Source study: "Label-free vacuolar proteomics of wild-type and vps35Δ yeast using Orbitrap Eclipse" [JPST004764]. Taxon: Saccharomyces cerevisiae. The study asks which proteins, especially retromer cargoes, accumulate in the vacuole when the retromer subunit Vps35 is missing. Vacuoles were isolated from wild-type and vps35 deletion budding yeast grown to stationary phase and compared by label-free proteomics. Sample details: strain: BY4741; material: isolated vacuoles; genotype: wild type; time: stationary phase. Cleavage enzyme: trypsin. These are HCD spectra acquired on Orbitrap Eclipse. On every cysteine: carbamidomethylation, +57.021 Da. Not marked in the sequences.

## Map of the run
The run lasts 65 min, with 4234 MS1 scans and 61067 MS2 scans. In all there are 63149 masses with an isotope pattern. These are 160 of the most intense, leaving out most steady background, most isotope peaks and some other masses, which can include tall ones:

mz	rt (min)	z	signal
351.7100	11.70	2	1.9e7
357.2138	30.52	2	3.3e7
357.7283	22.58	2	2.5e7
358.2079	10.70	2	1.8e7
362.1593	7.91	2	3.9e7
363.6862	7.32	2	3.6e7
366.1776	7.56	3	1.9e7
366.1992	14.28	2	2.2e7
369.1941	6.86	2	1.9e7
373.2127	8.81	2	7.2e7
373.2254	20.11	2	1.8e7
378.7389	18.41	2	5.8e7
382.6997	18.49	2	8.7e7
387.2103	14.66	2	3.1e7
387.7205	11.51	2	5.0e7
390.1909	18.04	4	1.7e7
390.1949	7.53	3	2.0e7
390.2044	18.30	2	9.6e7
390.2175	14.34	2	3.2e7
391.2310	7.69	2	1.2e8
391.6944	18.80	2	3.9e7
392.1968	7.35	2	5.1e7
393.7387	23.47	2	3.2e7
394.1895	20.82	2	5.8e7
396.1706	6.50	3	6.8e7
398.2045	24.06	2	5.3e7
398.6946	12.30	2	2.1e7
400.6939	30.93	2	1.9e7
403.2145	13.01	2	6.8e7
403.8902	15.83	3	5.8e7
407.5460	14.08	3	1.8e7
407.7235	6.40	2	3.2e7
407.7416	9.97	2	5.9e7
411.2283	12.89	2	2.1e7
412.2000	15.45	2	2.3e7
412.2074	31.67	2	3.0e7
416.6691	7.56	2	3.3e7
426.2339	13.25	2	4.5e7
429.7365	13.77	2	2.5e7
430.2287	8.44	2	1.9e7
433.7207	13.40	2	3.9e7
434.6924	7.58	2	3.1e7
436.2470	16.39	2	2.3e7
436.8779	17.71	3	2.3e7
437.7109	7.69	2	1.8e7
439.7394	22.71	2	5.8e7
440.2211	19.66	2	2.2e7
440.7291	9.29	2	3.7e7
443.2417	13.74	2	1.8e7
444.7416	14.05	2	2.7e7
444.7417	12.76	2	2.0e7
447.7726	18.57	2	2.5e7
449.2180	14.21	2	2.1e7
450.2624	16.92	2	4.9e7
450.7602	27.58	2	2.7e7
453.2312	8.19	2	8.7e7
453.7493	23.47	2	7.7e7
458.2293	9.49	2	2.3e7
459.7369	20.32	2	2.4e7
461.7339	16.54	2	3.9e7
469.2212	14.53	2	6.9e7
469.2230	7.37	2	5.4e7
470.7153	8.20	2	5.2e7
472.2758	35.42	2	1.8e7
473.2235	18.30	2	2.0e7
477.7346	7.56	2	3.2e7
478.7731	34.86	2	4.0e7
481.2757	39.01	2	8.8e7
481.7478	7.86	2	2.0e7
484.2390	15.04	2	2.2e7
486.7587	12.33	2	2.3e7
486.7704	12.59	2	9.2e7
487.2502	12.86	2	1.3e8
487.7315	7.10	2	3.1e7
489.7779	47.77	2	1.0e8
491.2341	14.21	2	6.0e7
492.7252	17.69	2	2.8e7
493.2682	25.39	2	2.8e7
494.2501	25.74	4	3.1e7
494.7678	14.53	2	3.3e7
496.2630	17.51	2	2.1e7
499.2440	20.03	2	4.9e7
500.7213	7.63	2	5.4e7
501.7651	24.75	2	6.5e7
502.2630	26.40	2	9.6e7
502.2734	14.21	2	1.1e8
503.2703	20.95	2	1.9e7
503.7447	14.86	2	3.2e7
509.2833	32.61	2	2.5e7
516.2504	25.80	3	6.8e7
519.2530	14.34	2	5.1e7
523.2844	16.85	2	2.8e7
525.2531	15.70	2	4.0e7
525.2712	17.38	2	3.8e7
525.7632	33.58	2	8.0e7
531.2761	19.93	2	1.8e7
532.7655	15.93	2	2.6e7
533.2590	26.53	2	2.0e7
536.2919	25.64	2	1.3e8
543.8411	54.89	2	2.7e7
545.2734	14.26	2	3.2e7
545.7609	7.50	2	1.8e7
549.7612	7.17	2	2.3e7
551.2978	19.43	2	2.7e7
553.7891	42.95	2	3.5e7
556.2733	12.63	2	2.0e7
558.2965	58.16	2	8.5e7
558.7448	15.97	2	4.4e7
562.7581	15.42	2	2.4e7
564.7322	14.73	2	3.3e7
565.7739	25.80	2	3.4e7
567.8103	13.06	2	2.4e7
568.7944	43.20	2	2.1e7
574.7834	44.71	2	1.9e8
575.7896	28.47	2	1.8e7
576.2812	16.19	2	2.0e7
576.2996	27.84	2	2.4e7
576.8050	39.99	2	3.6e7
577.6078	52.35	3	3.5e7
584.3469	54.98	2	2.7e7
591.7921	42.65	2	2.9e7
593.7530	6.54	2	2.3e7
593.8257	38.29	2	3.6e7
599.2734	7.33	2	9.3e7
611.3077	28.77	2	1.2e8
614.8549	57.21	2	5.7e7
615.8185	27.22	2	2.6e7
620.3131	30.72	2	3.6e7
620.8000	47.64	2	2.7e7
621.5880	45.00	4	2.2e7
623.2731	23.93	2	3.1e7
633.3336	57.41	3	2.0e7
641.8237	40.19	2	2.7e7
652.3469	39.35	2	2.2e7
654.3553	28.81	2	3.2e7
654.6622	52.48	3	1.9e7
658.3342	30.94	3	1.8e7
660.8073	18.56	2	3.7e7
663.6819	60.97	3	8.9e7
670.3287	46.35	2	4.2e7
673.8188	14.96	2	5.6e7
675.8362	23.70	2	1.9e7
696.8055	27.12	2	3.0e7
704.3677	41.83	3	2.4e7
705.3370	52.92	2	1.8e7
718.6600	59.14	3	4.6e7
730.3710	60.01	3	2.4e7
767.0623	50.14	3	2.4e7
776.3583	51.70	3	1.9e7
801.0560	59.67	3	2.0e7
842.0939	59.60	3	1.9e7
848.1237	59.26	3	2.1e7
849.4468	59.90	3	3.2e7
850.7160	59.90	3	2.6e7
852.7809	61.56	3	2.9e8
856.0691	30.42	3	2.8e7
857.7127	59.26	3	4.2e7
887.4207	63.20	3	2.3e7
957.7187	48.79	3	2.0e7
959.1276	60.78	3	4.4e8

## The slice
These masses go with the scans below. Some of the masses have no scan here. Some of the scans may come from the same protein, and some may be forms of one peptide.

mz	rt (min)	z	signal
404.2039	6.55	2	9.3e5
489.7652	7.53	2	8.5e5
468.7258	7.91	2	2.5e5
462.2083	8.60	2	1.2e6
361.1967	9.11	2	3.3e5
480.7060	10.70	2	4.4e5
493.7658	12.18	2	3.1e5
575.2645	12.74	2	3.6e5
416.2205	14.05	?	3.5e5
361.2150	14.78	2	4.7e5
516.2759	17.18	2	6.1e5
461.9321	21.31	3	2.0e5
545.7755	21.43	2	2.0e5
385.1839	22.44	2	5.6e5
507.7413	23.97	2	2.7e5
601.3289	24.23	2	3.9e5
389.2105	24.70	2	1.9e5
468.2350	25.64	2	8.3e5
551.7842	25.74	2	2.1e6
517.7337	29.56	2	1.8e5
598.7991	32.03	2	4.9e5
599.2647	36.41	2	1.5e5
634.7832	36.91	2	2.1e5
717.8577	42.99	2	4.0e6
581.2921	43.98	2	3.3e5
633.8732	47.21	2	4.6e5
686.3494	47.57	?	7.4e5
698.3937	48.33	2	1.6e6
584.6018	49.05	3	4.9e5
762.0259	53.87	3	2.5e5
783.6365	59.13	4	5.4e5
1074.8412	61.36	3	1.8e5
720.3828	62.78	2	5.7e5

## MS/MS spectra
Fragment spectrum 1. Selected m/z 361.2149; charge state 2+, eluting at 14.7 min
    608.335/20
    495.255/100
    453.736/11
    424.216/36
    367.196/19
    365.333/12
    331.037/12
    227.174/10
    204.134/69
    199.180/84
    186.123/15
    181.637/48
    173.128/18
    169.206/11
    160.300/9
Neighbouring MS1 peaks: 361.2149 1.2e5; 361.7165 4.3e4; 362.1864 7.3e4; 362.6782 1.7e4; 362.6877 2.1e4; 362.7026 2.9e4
Peptide: LIAGYGK
Probability correct: 99%
From: Sphingolipid long chain base-responsive protein LSP1 (LSP1, Q12230) (or a close relative)
Fragment ions: y2-H2O (186.12); a2 (199.18); y2 (204.13); b2 (227.17); y3 (367.20); y4 (424.22); y5 (495.26); y6 (608.34)

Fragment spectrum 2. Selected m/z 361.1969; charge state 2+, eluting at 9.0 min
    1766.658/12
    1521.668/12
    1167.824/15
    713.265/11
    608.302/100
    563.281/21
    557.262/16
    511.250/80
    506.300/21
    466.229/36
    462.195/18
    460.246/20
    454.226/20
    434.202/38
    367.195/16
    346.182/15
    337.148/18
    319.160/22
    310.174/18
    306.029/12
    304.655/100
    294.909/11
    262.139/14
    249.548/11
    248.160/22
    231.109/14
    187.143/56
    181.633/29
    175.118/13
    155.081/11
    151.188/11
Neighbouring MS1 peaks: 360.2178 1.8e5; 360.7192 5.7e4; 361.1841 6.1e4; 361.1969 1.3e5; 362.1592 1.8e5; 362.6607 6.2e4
Peptide: IPGSGYK
Probability correct: 98%
From: Lipid droplet phospholipase 1 (LPL1, Q08448)
Fragment ions: int. PG (155.08); y6^2 (304.66); y2 (310.17); y3 (367.20); y4 (454.23); int. PGSGY (462.20); y5 (511.25); b6-H2O (557.26); y6 (608.30)

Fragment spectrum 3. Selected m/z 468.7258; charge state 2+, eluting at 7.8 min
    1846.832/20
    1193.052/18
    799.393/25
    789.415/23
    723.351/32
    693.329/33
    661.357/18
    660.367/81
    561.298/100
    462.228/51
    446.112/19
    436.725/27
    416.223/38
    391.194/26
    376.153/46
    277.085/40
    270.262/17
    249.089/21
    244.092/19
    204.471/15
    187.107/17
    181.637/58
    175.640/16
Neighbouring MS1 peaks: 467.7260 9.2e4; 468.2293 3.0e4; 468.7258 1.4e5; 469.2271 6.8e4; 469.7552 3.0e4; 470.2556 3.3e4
Peptide: M(ox)EVVASER
Probability correct: 99%
From: Sphingolipid long chain base-responsive protein LSP1 (LSP1, Q12230)
Fragment ions: a2 (249.09); b2 (277.09); b3 (376.15); y3 (391.19); precursor-CH4SO^2 (436.73); y4 (462.23); y5 (561.30); y6 (660.37); y7 (789.42)

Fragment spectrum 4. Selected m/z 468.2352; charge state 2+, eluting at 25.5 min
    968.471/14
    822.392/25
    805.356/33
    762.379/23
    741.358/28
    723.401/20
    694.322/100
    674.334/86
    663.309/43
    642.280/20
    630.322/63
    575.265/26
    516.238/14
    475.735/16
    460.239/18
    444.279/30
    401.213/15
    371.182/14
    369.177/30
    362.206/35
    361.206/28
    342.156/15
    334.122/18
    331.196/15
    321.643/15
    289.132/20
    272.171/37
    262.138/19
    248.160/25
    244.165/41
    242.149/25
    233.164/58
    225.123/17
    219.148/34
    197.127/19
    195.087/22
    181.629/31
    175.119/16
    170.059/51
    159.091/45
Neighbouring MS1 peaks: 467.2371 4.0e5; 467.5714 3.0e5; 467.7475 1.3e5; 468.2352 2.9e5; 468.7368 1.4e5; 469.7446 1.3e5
Peptide: LQWM(ox)VDK
Probability correct: 95%
From: Glutamate--tRNA ligase, cytoplasmic (GUS1, P46655)
Fragment ions: imm(W) (159.09); b2-NH3 (225.12); b2 (242.15); y2 (262.14); y3 (361.21); b4 (575.27); y5-CH4SO (630.32); b5 (674.33); y5 (694.32); y6-NH3 (805.36); y6 (822.39)
Looks chimeric with: GHFYHVFDEPR, 3+, precursor 468.55. Ions: y1 (175.12); b2 (195.09); y2 (272.17); b3 (342.16); y3 (401.21); y4 (516.24); b5 (642.28); y5 (663.31); y6 (762.38)

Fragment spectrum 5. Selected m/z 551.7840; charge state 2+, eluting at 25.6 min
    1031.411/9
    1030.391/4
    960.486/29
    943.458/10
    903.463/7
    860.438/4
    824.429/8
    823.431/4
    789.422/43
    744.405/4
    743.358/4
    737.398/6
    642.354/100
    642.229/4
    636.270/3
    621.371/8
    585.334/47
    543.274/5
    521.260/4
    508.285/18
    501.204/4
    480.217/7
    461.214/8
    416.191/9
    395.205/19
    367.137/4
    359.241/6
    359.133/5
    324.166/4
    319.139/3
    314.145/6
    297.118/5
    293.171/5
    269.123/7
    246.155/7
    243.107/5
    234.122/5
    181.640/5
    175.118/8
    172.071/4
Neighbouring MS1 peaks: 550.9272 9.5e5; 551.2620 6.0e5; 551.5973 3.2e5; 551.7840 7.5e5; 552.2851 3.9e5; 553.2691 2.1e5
Peptide: AAGNFGPELAR
Probability correct: 99%
From: Sphingolipid long chain base-responsive protein LSP1 (LSP1, Q12230)
Fragment ions: int. GN (172.07); y1 (175.12); int. AGN (243.11); y2 (246.16); y5^2 (293.17); b4-NH3 (297.12); b4 (314.15); int. GNF (319.14); y3 (359.24); int. NFGP (416.19); b5 (461.21); b6-NH3 (501.20); precursor-NH3^2 (543.27); y5 (585.33); y6 (642.35); y7 (789.42); y8 (903.46); y9-NH3 (943.46); y9 (960.49)

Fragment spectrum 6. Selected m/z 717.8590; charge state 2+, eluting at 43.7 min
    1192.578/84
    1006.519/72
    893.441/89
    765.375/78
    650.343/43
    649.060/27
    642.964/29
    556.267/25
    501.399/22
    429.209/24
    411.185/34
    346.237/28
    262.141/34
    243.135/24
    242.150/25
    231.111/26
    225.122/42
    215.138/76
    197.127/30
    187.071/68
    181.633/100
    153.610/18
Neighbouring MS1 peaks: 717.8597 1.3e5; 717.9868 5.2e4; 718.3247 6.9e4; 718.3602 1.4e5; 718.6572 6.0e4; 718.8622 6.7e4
Peptide: ELGELQDQFIDK
Probability correct: 99%
From: Sphingolipid long chain base-responsive protein LSP1 (LSP1, Q12230)
Fragment ions: int. GE (187.07); a2 (215.14); b2-H2O (225.12); int. LQ (242.15); b2 (243.14); y2 (262.14); b4-H2O (411.19); y5 (650.34); y6 (765.38); y7 (893.44); y8 (1006.52); y10 (1192.58)

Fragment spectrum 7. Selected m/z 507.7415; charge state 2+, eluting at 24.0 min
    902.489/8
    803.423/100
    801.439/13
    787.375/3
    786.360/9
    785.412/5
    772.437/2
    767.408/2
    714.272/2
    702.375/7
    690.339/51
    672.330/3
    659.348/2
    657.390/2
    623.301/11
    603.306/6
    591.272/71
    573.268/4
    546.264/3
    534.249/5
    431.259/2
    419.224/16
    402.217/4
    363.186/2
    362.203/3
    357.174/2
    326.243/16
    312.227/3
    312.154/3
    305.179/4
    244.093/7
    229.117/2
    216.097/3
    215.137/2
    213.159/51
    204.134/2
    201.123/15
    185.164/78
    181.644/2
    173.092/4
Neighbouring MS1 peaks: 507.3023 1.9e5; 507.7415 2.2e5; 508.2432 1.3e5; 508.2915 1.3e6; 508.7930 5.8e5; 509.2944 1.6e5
Peptide: DIYPYESK
Probability correct: 90%
From: Bromodomain-containing factor 1 (BDF1, P35817)
Fragment ions: a2 (201.12); b2 (229.12); y5^2 (312.15); y3 (363.19); y5 (623.30); y6 (786.36)

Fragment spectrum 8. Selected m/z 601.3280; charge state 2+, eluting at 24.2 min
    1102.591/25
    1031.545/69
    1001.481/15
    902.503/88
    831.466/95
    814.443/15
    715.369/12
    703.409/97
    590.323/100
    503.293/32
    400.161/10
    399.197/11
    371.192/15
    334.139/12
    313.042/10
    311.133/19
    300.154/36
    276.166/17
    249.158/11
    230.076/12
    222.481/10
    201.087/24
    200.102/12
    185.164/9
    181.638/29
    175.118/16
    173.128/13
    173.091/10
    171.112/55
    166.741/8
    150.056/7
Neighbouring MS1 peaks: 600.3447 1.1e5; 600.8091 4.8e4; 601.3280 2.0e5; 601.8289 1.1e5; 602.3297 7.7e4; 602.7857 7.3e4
Peptide: VAEAQLSNITR
Probability correct: 99%
From: Sphingolipid long chain base-responsive protein LSP1 (LSP1, Q12230) (or a close relative)
Fragment ions: b2 (171.11); int. AE-CO (173.09); y1 (175.12); int. AQ (200.10); int. AE (201.09); y2 (276.17); b3 (300.15); b4 (371.19); y4 (503.29); y5 (590.32); y6 (703.41); y7-NH3 (814.44); y7 (831.47); y8 (902.50); y9 (1031.55); y10 (1102.59)

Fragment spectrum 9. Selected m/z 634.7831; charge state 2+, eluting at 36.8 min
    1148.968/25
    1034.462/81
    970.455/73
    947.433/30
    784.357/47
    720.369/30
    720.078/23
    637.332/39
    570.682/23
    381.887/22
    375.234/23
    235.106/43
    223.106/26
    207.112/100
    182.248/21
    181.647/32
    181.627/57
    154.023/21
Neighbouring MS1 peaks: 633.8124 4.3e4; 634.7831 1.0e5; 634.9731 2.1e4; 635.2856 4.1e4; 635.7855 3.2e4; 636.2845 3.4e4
Peptide: AYSYM(ox)FDSLR
Probability correct: 99%
From: Sphingolipid long chain base-responsive protein LSP1 (LSP1, Q12230)
Fragment ions: a2 (207.11); b2 (235.11); y3 (375.23); y5 (637.33); y6-CH4SO (720.37); y6 (784.36); y7 (947.43); y8-CH4SO (970.46); y8 (1034.46)

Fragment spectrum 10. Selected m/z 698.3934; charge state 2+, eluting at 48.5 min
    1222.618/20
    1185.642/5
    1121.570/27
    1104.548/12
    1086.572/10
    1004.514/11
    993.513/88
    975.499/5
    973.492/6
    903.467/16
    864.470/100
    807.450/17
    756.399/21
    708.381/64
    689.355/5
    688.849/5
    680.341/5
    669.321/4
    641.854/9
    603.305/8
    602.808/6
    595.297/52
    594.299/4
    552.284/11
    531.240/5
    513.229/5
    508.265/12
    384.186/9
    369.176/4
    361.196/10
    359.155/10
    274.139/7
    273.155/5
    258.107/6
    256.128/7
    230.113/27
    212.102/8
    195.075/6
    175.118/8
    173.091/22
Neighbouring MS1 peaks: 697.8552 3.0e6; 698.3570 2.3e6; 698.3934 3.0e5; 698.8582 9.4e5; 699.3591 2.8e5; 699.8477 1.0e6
Peptide: IPVLEQELVRAE
Probability correct: 75%
From: Sphingolipid long chain base-responsive protein LSP1 (LSP1, Q12230), if the peptide is right
Fragment ions: y11^2 (641.85); y8 (973.49); y9 (1086.57); y10 (1185.64)

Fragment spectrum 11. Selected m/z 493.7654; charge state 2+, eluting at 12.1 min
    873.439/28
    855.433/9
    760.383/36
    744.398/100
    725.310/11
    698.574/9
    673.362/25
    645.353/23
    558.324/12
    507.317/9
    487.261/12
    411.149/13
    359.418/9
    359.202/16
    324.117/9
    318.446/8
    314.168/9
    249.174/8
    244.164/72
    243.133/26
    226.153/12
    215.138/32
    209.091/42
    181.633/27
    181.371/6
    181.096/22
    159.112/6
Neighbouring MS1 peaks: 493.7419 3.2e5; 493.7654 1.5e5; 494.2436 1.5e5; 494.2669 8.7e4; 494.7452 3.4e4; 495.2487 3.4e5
Peptide: IEASVQPSR
Probability correct: 99%
From: Sphingolipid long chain base-responsive protein LSP1 (LSP1, Q12230)
Fragment ions: a2 (215.14); b2 (243.13); b3 (314.17); y3 (359.20); y4 (487.26); y6 (673.36); y7 (744.40); y8-H2O (855.43); y8 (873.44)

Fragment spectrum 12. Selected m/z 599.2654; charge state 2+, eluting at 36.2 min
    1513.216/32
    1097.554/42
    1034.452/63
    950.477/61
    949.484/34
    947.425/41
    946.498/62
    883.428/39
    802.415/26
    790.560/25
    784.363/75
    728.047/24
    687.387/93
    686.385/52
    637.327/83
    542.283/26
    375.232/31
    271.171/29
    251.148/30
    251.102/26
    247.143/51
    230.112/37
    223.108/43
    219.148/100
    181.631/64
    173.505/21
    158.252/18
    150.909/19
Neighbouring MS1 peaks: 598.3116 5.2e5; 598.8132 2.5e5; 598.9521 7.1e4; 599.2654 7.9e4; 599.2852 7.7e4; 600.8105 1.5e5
Compared with scan 9, this peptide measures about 71.04 Da lighter. Shared peaks include that scan's y3, y5, y6, y7 and y8.
Peptide: YSYM(ox)FDSLR
Probability correct: 99%
From: Sphingolipid long chain base-responsive protein LSP1 (LSP1, Q12230)
Fragment ions: a2 (223.11); b2 (251.10); y3 (375.23); y5 (637.33); y6 (784.36); y7-CH4SO (883.43); y7 (947.43); y8 (1034.45)

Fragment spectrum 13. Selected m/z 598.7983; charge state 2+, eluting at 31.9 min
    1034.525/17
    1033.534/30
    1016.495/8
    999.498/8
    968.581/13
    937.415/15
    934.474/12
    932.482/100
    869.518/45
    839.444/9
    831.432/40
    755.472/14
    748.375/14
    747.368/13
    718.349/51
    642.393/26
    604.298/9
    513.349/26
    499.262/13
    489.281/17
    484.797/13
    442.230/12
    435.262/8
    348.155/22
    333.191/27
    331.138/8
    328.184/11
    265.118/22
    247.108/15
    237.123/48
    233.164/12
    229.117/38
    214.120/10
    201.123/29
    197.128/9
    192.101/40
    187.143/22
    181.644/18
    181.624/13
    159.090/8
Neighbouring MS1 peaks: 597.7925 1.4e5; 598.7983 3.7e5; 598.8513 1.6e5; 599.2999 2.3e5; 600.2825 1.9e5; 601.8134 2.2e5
Peptide: YTTINDGVWK
Probability correct: 99%
From: Lipid droplet phospholipase 1 (LPL1, Q08448)
Fragment ions: imm(W) (159.09); a2 (237.12); b2-H2O (247.11); b2 (265.12); y2 (333.19); b3-H2O (348.16); y4 (489.28); y6 (718.35); y7 (831.43); y8 (932.48); y9-NH3 (1016.50); y9 (1033.53)

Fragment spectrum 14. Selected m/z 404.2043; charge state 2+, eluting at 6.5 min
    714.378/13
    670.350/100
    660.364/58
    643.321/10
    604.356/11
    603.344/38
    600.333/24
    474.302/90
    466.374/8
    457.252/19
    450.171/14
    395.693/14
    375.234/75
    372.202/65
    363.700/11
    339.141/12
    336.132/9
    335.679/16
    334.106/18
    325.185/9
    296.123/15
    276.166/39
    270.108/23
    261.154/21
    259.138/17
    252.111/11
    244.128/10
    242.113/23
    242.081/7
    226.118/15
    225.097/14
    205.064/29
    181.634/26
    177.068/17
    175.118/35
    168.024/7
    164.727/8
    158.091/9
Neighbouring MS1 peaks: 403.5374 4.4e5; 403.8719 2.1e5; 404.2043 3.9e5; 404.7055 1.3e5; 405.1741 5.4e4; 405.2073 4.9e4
Peptide: M(ox)GEVVTR
Probability correct: 99%
From: Glutamate--tRNA ligase, cytoplasmic (GUS1, P46655)
Fragment ions: y1-NH3 (158.09); y1 (175.12); a2 (177.07); b2 (205.06); y2-NH3 (259.14); b3-CH4SO (270.11); y2 (276.17); b3 (334.11); precursor-CH4SO^2 (372.20); y3 (375.23); precursor-NH3^2 (395.69); y4 (474.30); y5 (603.34); y6 (660.36)

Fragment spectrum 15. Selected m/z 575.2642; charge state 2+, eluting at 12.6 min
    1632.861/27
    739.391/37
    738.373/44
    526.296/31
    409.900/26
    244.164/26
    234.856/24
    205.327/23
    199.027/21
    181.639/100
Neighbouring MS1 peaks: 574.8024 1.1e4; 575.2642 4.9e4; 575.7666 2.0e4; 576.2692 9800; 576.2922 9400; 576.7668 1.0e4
Peptide: YTM(ox)PDPANPK
Probability correct: 85%
From: Aspartate--tRNA ligase, cytoplasmic (DPS1, P04802)
Fragment ions: y2 (244.16); y5 (526.30); y7 (738.37)

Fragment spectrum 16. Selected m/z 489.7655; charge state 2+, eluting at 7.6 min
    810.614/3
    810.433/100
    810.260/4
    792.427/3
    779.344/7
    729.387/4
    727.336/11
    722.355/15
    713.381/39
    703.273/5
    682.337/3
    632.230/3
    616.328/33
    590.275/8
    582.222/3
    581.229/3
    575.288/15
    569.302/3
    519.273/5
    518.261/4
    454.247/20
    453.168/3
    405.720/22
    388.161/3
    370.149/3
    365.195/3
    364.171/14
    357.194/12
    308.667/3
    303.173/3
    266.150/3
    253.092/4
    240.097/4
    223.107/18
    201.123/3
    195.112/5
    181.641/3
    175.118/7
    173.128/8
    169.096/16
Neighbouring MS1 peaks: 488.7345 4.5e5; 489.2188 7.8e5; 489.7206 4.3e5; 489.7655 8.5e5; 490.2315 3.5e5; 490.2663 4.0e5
Peptide: APPPPPSSTK
Probability correct: 99%
From: Sphingolipid long chain base-responsive protein LSP1 (LSP1, Q12230)
Fragment ions: b2 (169.10); int. PP (195.11); b3 (266.15); y6^2 (308.67); y7^2 (357.19); y8^2 (405.72); y9^2 (454.25); y5 (519.27); y6 (616.33); y7 (713.38); y8-H2O (792.43); y8 (810.43)

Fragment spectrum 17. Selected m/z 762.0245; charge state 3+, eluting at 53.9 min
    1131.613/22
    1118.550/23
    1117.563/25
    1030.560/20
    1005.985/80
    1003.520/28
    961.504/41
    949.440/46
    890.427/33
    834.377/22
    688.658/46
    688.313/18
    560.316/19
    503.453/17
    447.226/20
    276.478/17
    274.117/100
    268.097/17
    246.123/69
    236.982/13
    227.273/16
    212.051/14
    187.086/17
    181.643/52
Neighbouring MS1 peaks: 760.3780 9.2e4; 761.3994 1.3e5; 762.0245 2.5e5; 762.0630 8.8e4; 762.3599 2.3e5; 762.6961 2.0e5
Peptide: SWIDVENWHNLGGSEIGTNR
Probability correct: 90%
From: ATP-dependent 6-phosphofructokinase subunit alpha (PFK1, P16861)
Fragment ions: a2 (246.12); b2 (274.12); y4 (447.23); y5 (560.32); y9 (890.43); y17^2 (949.44); y10 (1003.52); y18^2 (1005.99); y11 (1117.56)

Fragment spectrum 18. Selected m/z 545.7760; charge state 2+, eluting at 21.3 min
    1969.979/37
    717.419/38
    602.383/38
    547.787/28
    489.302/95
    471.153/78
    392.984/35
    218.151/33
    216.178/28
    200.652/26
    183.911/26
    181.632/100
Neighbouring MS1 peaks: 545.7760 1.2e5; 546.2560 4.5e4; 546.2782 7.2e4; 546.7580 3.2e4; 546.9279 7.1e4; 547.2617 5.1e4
Peptide: EPM(ox)DLGTIAK
Probability correct: 90%
From: Bromodomain-containing factor 1 (BDF1, P35817)
Fragment ions: y2 (218.15); b4-H2O (471.15); y5 (489.30); y6 (602.38); y7 (717.42)

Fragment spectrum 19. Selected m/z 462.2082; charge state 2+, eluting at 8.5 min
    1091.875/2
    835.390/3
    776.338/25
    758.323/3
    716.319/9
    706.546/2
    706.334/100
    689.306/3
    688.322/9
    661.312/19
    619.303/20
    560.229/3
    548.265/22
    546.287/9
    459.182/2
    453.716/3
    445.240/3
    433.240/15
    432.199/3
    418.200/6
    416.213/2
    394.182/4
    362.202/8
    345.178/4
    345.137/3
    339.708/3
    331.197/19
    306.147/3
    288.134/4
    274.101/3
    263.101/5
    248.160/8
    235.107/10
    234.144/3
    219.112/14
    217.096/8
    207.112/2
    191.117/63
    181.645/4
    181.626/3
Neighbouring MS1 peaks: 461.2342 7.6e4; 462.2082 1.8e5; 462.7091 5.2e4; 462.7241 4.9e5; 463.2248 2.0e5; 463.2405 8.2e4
Peptide: FDDTNPSK
Probability correct: 99%
From: Glutamate--tRNA ligase, cytoplasmic (GUS1, P46655)
Fragment ions: y2 (234.14); a2 (235.11); b2 (263.10); y3 (331.20); y4 (445.24); y5 (546.29); y6 (661.31); y7-H2O (758.32); y7 (776.34)

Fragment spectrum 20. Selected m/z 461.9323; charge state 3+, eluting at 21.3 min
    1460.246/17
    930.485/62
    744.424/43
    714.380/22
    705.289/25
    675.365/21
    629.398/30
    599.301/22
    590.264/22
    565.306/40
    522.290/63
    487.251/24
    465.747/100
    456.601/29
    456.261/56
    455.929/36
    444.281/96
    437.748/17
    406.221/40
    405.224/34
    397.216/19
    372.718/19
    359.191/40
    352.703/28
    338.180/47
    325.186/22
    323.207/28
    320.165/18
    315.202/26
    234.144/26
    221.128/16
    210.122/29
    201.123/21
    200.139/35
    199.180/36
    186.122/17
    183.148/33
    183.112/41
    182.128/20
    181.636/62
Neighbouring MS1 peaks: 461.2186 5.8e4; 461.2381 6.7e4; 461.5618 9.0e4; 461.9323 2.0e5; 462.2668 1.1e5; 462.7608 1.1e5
Peptide: QVILGEDGKPLSK
Probability correct: 99%
From: Aspartate--tRNA ligase, cytoplasmic (DPS1, P04802)
Fragment ions: int. LS-H2O (183.11); int. GK (186.12); a2 (200.14); int. LS (201.12); b2-H2O (210.12); y2 (234.14); y6^2 (315.20); b3-H2O (323.21); y7^2 (372.72); y4 (444.28); precursor-H2O^3 (455.93); precursor-NH3^3 (456.26); y9^2 (465.75); y10^2 (522.29); y6 (629.40); y7 (744.42); y9 (930.49)

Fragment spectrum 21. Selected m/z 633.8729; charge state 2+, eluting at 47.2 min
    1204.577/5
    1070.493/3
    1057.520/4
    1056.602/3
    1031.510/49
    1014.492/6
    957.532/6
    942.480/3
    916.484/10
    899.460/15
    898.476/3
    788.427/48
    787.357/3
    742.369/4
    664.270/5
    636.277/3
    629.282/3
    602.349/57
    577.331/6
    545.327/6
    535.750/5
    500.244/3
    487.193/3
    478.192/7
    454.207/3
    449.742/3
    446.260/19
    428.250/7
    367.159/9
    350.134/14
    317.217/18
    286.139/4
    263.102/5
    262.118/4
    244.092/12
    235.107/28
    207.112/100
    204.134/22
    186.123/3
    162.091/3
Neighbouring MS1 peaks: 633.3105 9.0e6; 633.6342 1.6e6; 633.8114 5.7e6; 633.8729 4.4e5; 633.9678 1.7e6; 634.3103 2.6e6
Peptide: IPVLEQELVRA
Probability correct: 65%
From: Sphingolipid long chain base-responsive protein LSP1 (LSP1, Q12230), if the peptide is right
Fragment ions: y10^2 (577.33); y8 (957.53); y9 (1056.60)

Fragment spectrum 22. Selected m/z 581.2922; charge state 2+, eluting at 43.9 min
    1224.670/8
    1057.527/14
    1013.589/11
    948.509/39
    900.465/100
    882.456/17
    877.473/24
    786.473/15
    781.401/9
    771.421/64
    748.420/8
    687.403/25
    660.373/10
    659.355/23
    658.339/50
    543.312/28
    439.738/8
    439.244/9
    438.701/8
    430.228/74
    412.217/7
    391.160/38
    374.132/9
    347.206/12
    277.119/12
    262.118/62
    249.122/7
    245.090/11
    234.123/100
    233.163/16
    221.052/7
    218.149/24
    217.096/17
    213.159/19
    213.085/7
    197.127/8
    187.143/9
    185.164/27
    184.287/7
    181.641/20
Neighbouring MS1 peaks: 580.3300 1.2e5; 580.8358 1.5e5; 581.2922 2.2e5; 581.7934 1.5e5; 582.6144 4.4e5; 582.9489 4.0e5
Peptide: NFEIDLPDAK
Probability correct: 99%
From: Glutamate--tRNA ligase, cytoplasmic (GUS1, P46655)
Fragment ions: int. PD (213.09); y2 (218.15); a2 (234.12); b2-NH3 (245.09); int. FE-CO (249.12); b2 (262.12); int. FE (277.12); b3-NH3 (374.13); b3 (391.16); y4-H2O (412.22); y4 (430.23); y5 (543.31); y6 (658.34); y7 (771.42); y8-H2O (882.46); y8 (900.47)

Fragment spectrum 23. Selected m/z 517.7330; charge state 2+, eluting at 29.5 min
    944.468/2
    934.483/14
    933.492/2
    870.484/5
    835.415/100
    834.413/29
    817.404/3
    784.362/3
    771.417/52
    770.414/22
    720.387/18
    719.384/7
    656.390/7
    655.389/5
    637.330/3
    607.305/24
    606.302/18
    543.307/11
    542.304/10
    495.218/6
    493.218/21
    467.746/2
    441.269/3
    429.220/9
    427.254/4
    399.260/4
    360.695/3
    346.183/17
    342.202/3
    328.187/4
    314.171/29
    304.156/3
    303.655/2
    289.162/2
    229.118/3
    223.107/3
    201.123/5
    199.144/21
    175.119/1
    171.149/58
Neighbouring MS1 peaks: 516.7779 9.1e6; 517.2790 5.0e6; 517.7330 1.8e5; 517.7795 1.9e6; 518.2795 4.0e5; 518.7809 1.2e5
Peptide: SYM(ox)FDSLR
Probability correct: 55%
From: Sphingolipid long chain base-responsive protein LSP1 (LSP1, Q12230), if the peptide is right
Fragment ions: y1 (175.12); a2 (223.11); y5 (637.33); y6 (784.36)

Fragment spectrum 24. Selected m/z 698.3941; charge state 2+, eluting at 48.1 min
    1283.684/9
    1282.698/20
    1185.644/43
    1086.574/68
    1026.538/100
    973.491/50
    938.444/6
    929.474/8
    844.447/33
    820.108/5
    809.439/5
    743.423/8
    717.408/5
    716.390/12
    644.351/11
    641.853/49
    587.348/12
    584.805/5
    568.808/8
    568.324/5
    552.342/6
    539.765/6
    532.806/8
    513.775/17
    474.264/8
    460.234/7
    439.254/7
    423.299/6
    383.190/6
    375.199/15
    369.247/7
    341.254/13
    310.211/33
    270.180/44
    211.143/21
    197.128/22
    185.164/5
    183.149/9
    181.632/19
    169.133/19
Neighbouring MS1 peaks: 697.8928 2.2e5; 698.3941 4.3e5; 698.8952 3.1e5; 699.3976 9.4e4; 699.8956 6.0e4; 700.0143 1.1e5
Peptide: IPVLEQELVRAE
Probability correct: 99%
From: Sphingolipid long chain base-responsive protein LSP1 (LSP1, Q12230)
Fragment ions: int. PV-CO (169.13); a2 (183.15); int. PV (197.13); b2 (211.14); b3 (310.21); y3 (375.20); b4 (423.30); int. PVLE (439.25); y4 (474.26); b5 (552.34); y10-NH3^2 (584.81); y5 (587.35); y11^2 (641.85); y6 (716.39); b7 (809.44); y7 (844.45); y8 (973.49); y9 (1086.57); y10 (1185.64); y11 (1282.70)

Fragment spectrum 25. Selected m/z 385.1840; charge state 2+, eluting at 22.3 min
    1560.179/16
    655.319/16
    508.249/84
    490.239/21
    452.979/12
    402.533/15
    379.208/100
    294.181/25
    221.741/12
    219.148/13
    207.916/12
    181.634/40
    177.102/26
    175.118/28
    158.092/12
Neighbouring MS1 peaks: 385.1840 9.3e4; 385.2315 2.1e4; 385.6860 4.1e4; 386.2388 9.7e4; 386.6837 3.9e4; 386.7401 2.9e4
Peptide: GGFEGFR
Probability correct: 99%
From: ATP-dependent 6-phosphofructokinase subunit alpha (PFK1, P16861)
Fragment ions: y1-NH3 (158.09); y1 (175.12); y3 (379.21); y4-H2O (490.24); y4 (508.25); y5 (655.32)

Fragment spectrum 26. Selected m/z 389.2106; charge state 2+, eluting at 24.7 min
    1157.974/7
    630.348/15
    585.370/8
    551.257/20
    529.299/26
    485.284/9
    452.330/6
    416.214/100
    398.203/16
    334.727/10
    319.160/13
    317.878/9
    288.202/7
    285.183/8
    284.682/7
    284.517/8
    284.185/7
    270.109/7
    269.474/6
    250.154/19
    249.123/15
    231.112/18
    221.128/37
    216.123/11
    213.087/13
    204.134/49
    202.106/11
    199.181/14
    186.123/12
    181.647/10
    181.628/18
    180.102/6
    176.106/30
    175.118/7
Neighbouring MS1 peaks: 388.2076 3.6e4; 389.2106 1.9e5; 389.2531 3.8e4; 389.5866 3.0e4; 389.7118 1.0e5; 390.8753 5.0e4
Peptide: FTIPDGK
Probability correct: 99%
From: Glutamate--tRNA ligase, cytoplasmic (GUS1, P46655)
Fragment ions: y2-H2O (186.12); y2 (204.13); int. PD (213.09); a2 (221.13); b2-H2O (231.11); b2 (249.12); int. PDG (270.11); y3 (319.16); y4-H2O (398.20); y4 (416.21); y5 (529.30); y6 (630.35)

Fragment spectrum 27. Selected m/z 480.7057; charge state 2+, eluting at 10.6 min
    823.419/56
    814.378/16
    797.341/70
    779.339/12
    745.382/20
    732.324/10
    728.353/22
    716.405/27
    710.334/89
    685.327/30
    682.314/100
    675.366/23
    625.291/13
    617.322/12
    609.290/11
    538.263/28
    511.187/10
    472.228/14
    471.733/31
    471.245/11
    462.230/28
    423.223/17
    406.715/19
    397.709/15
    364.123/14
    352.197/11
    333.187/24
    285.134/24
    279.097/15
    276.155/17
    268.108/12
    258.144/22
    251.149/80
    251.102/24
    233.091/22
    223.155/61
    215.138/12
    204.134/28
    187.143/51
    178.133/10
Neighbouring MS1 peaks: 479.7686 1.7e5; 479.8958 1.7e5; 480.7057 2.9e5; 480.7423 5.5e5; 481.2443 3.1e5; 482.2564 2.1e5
Peptide: YDGYEASR
Probability correct: 99%
From: Sphingolipid long chain base-responsive protein LSP1 (LSP1, Q12230)
Fragment ions: a2 (251.10); b2 (279.10); y3 (333.19); y4 (462.23); y5 (625.29); y6 (682.31); y7 (797.34)

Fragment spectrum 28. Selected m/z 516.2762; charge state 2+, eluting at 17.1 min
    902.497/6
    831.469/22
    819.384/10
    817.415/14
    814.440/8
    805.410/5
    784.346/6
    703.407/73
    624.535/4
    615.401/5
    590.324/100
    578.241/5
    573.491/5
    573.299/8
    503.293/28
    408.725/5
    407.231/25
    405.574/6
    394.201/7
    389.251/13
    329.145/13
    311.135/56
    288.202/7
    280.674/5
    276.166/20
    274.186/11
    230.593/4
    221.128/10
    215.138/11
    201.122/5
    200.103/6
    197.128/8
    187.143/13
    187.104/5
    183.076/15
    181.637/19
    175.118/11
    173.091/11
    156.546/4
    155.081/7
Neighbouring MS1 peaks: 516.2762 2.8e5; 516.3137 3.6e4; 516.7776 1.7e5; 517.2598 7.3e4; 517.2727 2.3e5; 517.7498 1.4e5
Compared with scan 8, the neutral mass is about 170.10 Da lighter. Recurring here: scan 8's y1, y2, y4, y5, y6, y7 and y8.
Peptide: EAQLSNITR
Probability correct: 99%
From: Sphingolipid long chain base-responsive protein LSP1 (LSP1, Q12230) (or a close relative)
Fragment ions: a2 (173.09); y1 (175.12); b2-H2O (183.08); int. IT-CO (187.14); int. IT-H2O (197.13); int. AQ (200.10); int. LS (201.12); int. IT (215.14); y2 (276.17); b3-H2O (311.14); b3 (329.15); y3 (389.25); y7-H2O^2 (407.23); y4 (503.29); y5-NH3 (573.30); y5 (590.32); y6 (703.41); y7-NH3 (814.44); y7 (831.47); y8 (902.50)

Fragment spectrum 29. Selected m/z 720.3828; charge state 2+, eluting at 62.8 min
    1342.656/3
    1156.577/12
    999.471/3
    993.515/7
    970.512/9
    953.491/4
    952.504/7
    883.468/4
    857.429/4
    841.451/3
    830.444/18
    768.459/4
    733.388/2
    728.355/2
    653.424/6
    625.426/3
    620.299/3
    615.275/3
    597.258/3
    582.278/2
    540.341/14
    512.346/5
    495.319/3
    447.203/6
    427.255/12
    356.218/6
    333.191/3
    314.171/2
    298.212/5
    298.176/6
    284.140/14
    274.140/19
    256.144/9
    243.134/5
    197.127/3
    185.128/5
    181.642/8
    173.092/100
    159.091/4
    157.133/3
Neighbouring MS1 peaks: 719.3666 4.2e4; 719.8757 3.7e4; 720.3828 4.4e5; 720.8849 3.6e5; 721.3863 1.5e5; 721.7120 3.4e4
Peptide: ALLELLDDSPVTPG
Probability correct: 99%
From: Sphingolipid long chain base-responsive protein LSP1 (LSP1, Q12230) (or a close relative)
Fragment ions: a2 (157.13); y2 (173.09); b2 (185.13); int. PV (197.13); int. LE (243.13); y3 (274.14); int. PVT (298.18); b3 (298.21); int. LLE (356.22); b4 (427.26); a5 (512.35); b5 (540.34); a6 (625.43); b6 (653.42); b7 (768.46); b8 (883.47); b9-H2O (952.50); b9 (970.51)

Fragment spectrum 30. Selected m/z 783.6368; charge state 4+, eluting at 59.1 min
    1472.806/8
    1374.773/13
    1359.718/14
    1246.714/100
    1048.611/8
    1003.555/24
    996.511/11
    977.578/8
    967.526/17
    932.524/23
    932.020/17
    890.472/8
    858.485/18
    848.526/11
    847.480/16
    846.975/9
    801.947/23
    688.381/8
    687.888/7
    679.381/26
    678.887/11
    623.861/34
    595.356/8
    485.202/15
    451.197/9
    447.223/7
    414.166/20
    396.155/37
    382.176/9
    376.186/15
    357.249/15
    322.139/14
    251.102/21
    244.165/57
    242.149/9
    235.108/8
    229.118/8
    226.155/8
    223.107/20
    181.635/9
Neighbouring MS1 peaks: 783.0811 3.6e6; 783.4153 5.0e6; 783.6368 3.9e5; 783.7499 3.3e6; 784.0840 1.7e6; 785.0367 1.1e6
Peptide: no confident match

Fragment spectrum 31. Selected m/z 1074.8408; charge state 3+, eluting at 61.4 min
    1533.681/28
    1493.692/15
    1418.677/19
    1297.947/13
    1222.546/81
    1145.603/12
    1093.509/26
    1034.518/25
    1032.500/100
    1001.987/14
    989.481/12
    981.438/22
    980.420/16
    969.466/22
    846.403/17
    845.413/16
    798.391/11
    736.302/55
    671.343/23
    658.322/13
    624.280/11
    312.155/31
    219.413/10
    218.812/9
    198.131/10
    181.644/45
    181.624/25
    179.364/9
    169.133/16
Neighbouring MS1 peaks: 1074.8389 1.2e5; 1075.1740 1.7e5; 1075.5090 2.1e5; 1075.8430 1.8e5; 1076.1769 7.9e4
Peptide: HASYNYPFLEPVDPVSM(ox)NLPTYFDYVK
Probability correct: 90%
From: Bromodomain-containing factor 1 (BDF1, P35817)
Fragment ions: int. PVD (312.16); int. PVSM(ox)NL (658.32); y5 (671.34); b6 (736.30); y14^2 (845.41); b8 (980.42); y8 (1032.50); b9 (1093.51); y9 (1145.60); b10 (1222.55); b12 (1418.68); y12 (1493.69); b13 (1533.68)

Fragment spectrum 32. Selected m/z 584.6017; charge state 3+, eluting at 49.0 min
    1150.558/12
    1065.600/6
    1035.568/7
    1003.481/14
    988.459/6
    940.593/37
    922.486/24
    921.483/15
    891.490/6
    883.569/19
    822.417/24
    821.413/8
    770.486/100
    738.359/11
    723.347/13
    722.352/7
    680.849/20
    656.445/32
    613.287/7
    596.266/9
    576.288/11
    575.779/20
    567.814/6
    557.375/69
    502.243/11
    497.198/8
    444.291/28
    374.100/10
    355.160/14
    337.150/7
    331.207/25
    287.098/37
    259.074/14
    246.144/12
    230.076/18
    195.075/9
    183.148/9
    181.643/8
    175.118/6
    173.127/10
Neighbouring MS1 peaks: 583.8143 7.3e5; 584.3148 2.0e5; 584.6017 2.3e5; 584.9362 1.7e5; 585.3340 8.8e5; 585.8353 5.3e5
Peptide: EM(ox)DPIFGEAHDFLSK
Probability correct: 90%
From: Glutamate--tRNA ligase, cytoplasmic (GUS1, P46655)
Fragment ions: b2-H2O (259.07); b3-H2O (374.10); y9^2 (502.24); y10^2 (575.78); y12^2 (680.85); y13^2 (738.36); y9 (1003.48); y10 (1150.56)

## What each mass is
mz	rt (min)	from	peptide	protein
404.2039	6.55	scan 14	M(ox)GEVVTR	GUS1
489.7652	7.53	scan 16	APPPPPSSTK	LSP1
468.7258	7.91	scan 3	M(ox)EVVASER	LSP1
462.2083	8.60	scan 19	FDDTNPSK	GUS1
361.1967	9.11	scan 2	IPGSGYK	LPL1
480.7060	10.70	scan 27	YDGYEASR	LSP1
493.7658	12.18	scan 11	IEASVQPSR	LSP1
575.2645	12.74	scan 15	YTM(ox)PDPANPK	DPS1
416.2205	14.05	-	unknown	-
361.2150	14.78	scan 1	LIAGYGK	LSP1 (or a close relative)
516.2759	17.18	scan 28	EAQLSNITR	LSP1 (or a close relative)
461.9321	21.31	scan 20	QVILGEDGKPLSK	DPS1
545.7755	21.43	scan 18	EPM(ox)DLGTIAK	BDF1
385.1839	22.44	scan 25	GGFEGFR	PFK1
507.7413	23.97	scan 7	DIYPYESK	BDF1
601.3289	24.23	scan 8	VAEAQLSNITR	LSP1 (or a close relative)
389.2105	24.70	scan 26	FTIPDGK	GUS1
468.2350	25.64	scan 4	LQWM(ox)VDK	GUS1
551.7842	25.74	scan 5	AAGNFGPELAR	LSP1
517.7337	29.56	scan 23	SYM(ox)FDSLR (uncertain)	LSP1, if the peptide is right
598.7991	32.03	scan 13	YTTINDGVWK	LPL1
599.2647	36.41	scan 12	YSYM(ox)FDSLR	LSP1
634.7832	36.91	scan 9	AYSYM(ox)FDSLR	LSP1
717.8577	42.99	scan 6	ELGELQDQFIDK	LSP1
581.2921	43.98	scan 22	NFEIDLPDAK	GUS1
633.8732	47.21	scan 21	IPVLEQELVRA (uncertain)	LSP1, if the peptide is right
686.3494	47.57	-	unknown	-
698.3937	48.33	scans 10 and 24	IPVLEQELVRAE	LSP1
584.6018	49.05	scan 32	EM(ox)DPIFGEAHDFLSK	GUS1
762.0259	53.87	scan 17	SWIDVENWHNLGGSEIGTNR	PFK1
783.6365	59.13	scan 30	unknown	-
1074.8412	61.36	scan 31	HASYNYPFLEPVDPVSM(ox)NLPTYFDYVK	BDF1
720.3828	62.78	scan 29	ALLELLDDSPVTPG	LSP1 (or a close relative)

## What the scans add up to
- Scans 1, 3, 5, 6, 8, 9, 11, 12, 16, 24, 27, 28 and 29: 13 peptides of Sphingolipid long chain base-responsive protein LSP1 (LSP1, Q12230). These scans cover residues 20-29, 46-56, 72-79, 110-121, 135-143, 166-177, 182-192, 198-207, 215-235 and 241-248 of its 341 residues. 4 of the peptides could also come from a close relative. Scans 10, 21 and 23 may belong here too.
- Scans 2 and 13: 2 peptides of Lipid droplet phospholipase 1 (LPL1, Q08448). These scans cover residues 230-236 and 368-377 of its 450 residues.
- Scans 4, 14, 19, 22, 26 and 32: 6 peptides of Glutamate--tRNA ligase, cytoplasmic (GUS1, P46655). These scans cover residues 154-168, 189-205, 240-247, 443-449 and 693-699 of its 708 residues.
- Scans 7, 18 and 31: 3 peptides of Bromodomain-containing factor 1 (BDF1, P35817). These scans cover residues 300-307 and 333-369 of its 686 residues.
- Scans 15 and 20: 2 peptides of Aspartate--tRNA ligase, cytoplasmic (DPS1, P04802). These scans cover residues 19-31 and 456-465 of its 557 residues.
- Scans 17 and 25: 2 peptides of ATP-dependent 6-phosphofructokinase subunit alpha (PFK1, P16861). These scans cover residues 646-665 and 691-697 of its 987 residues.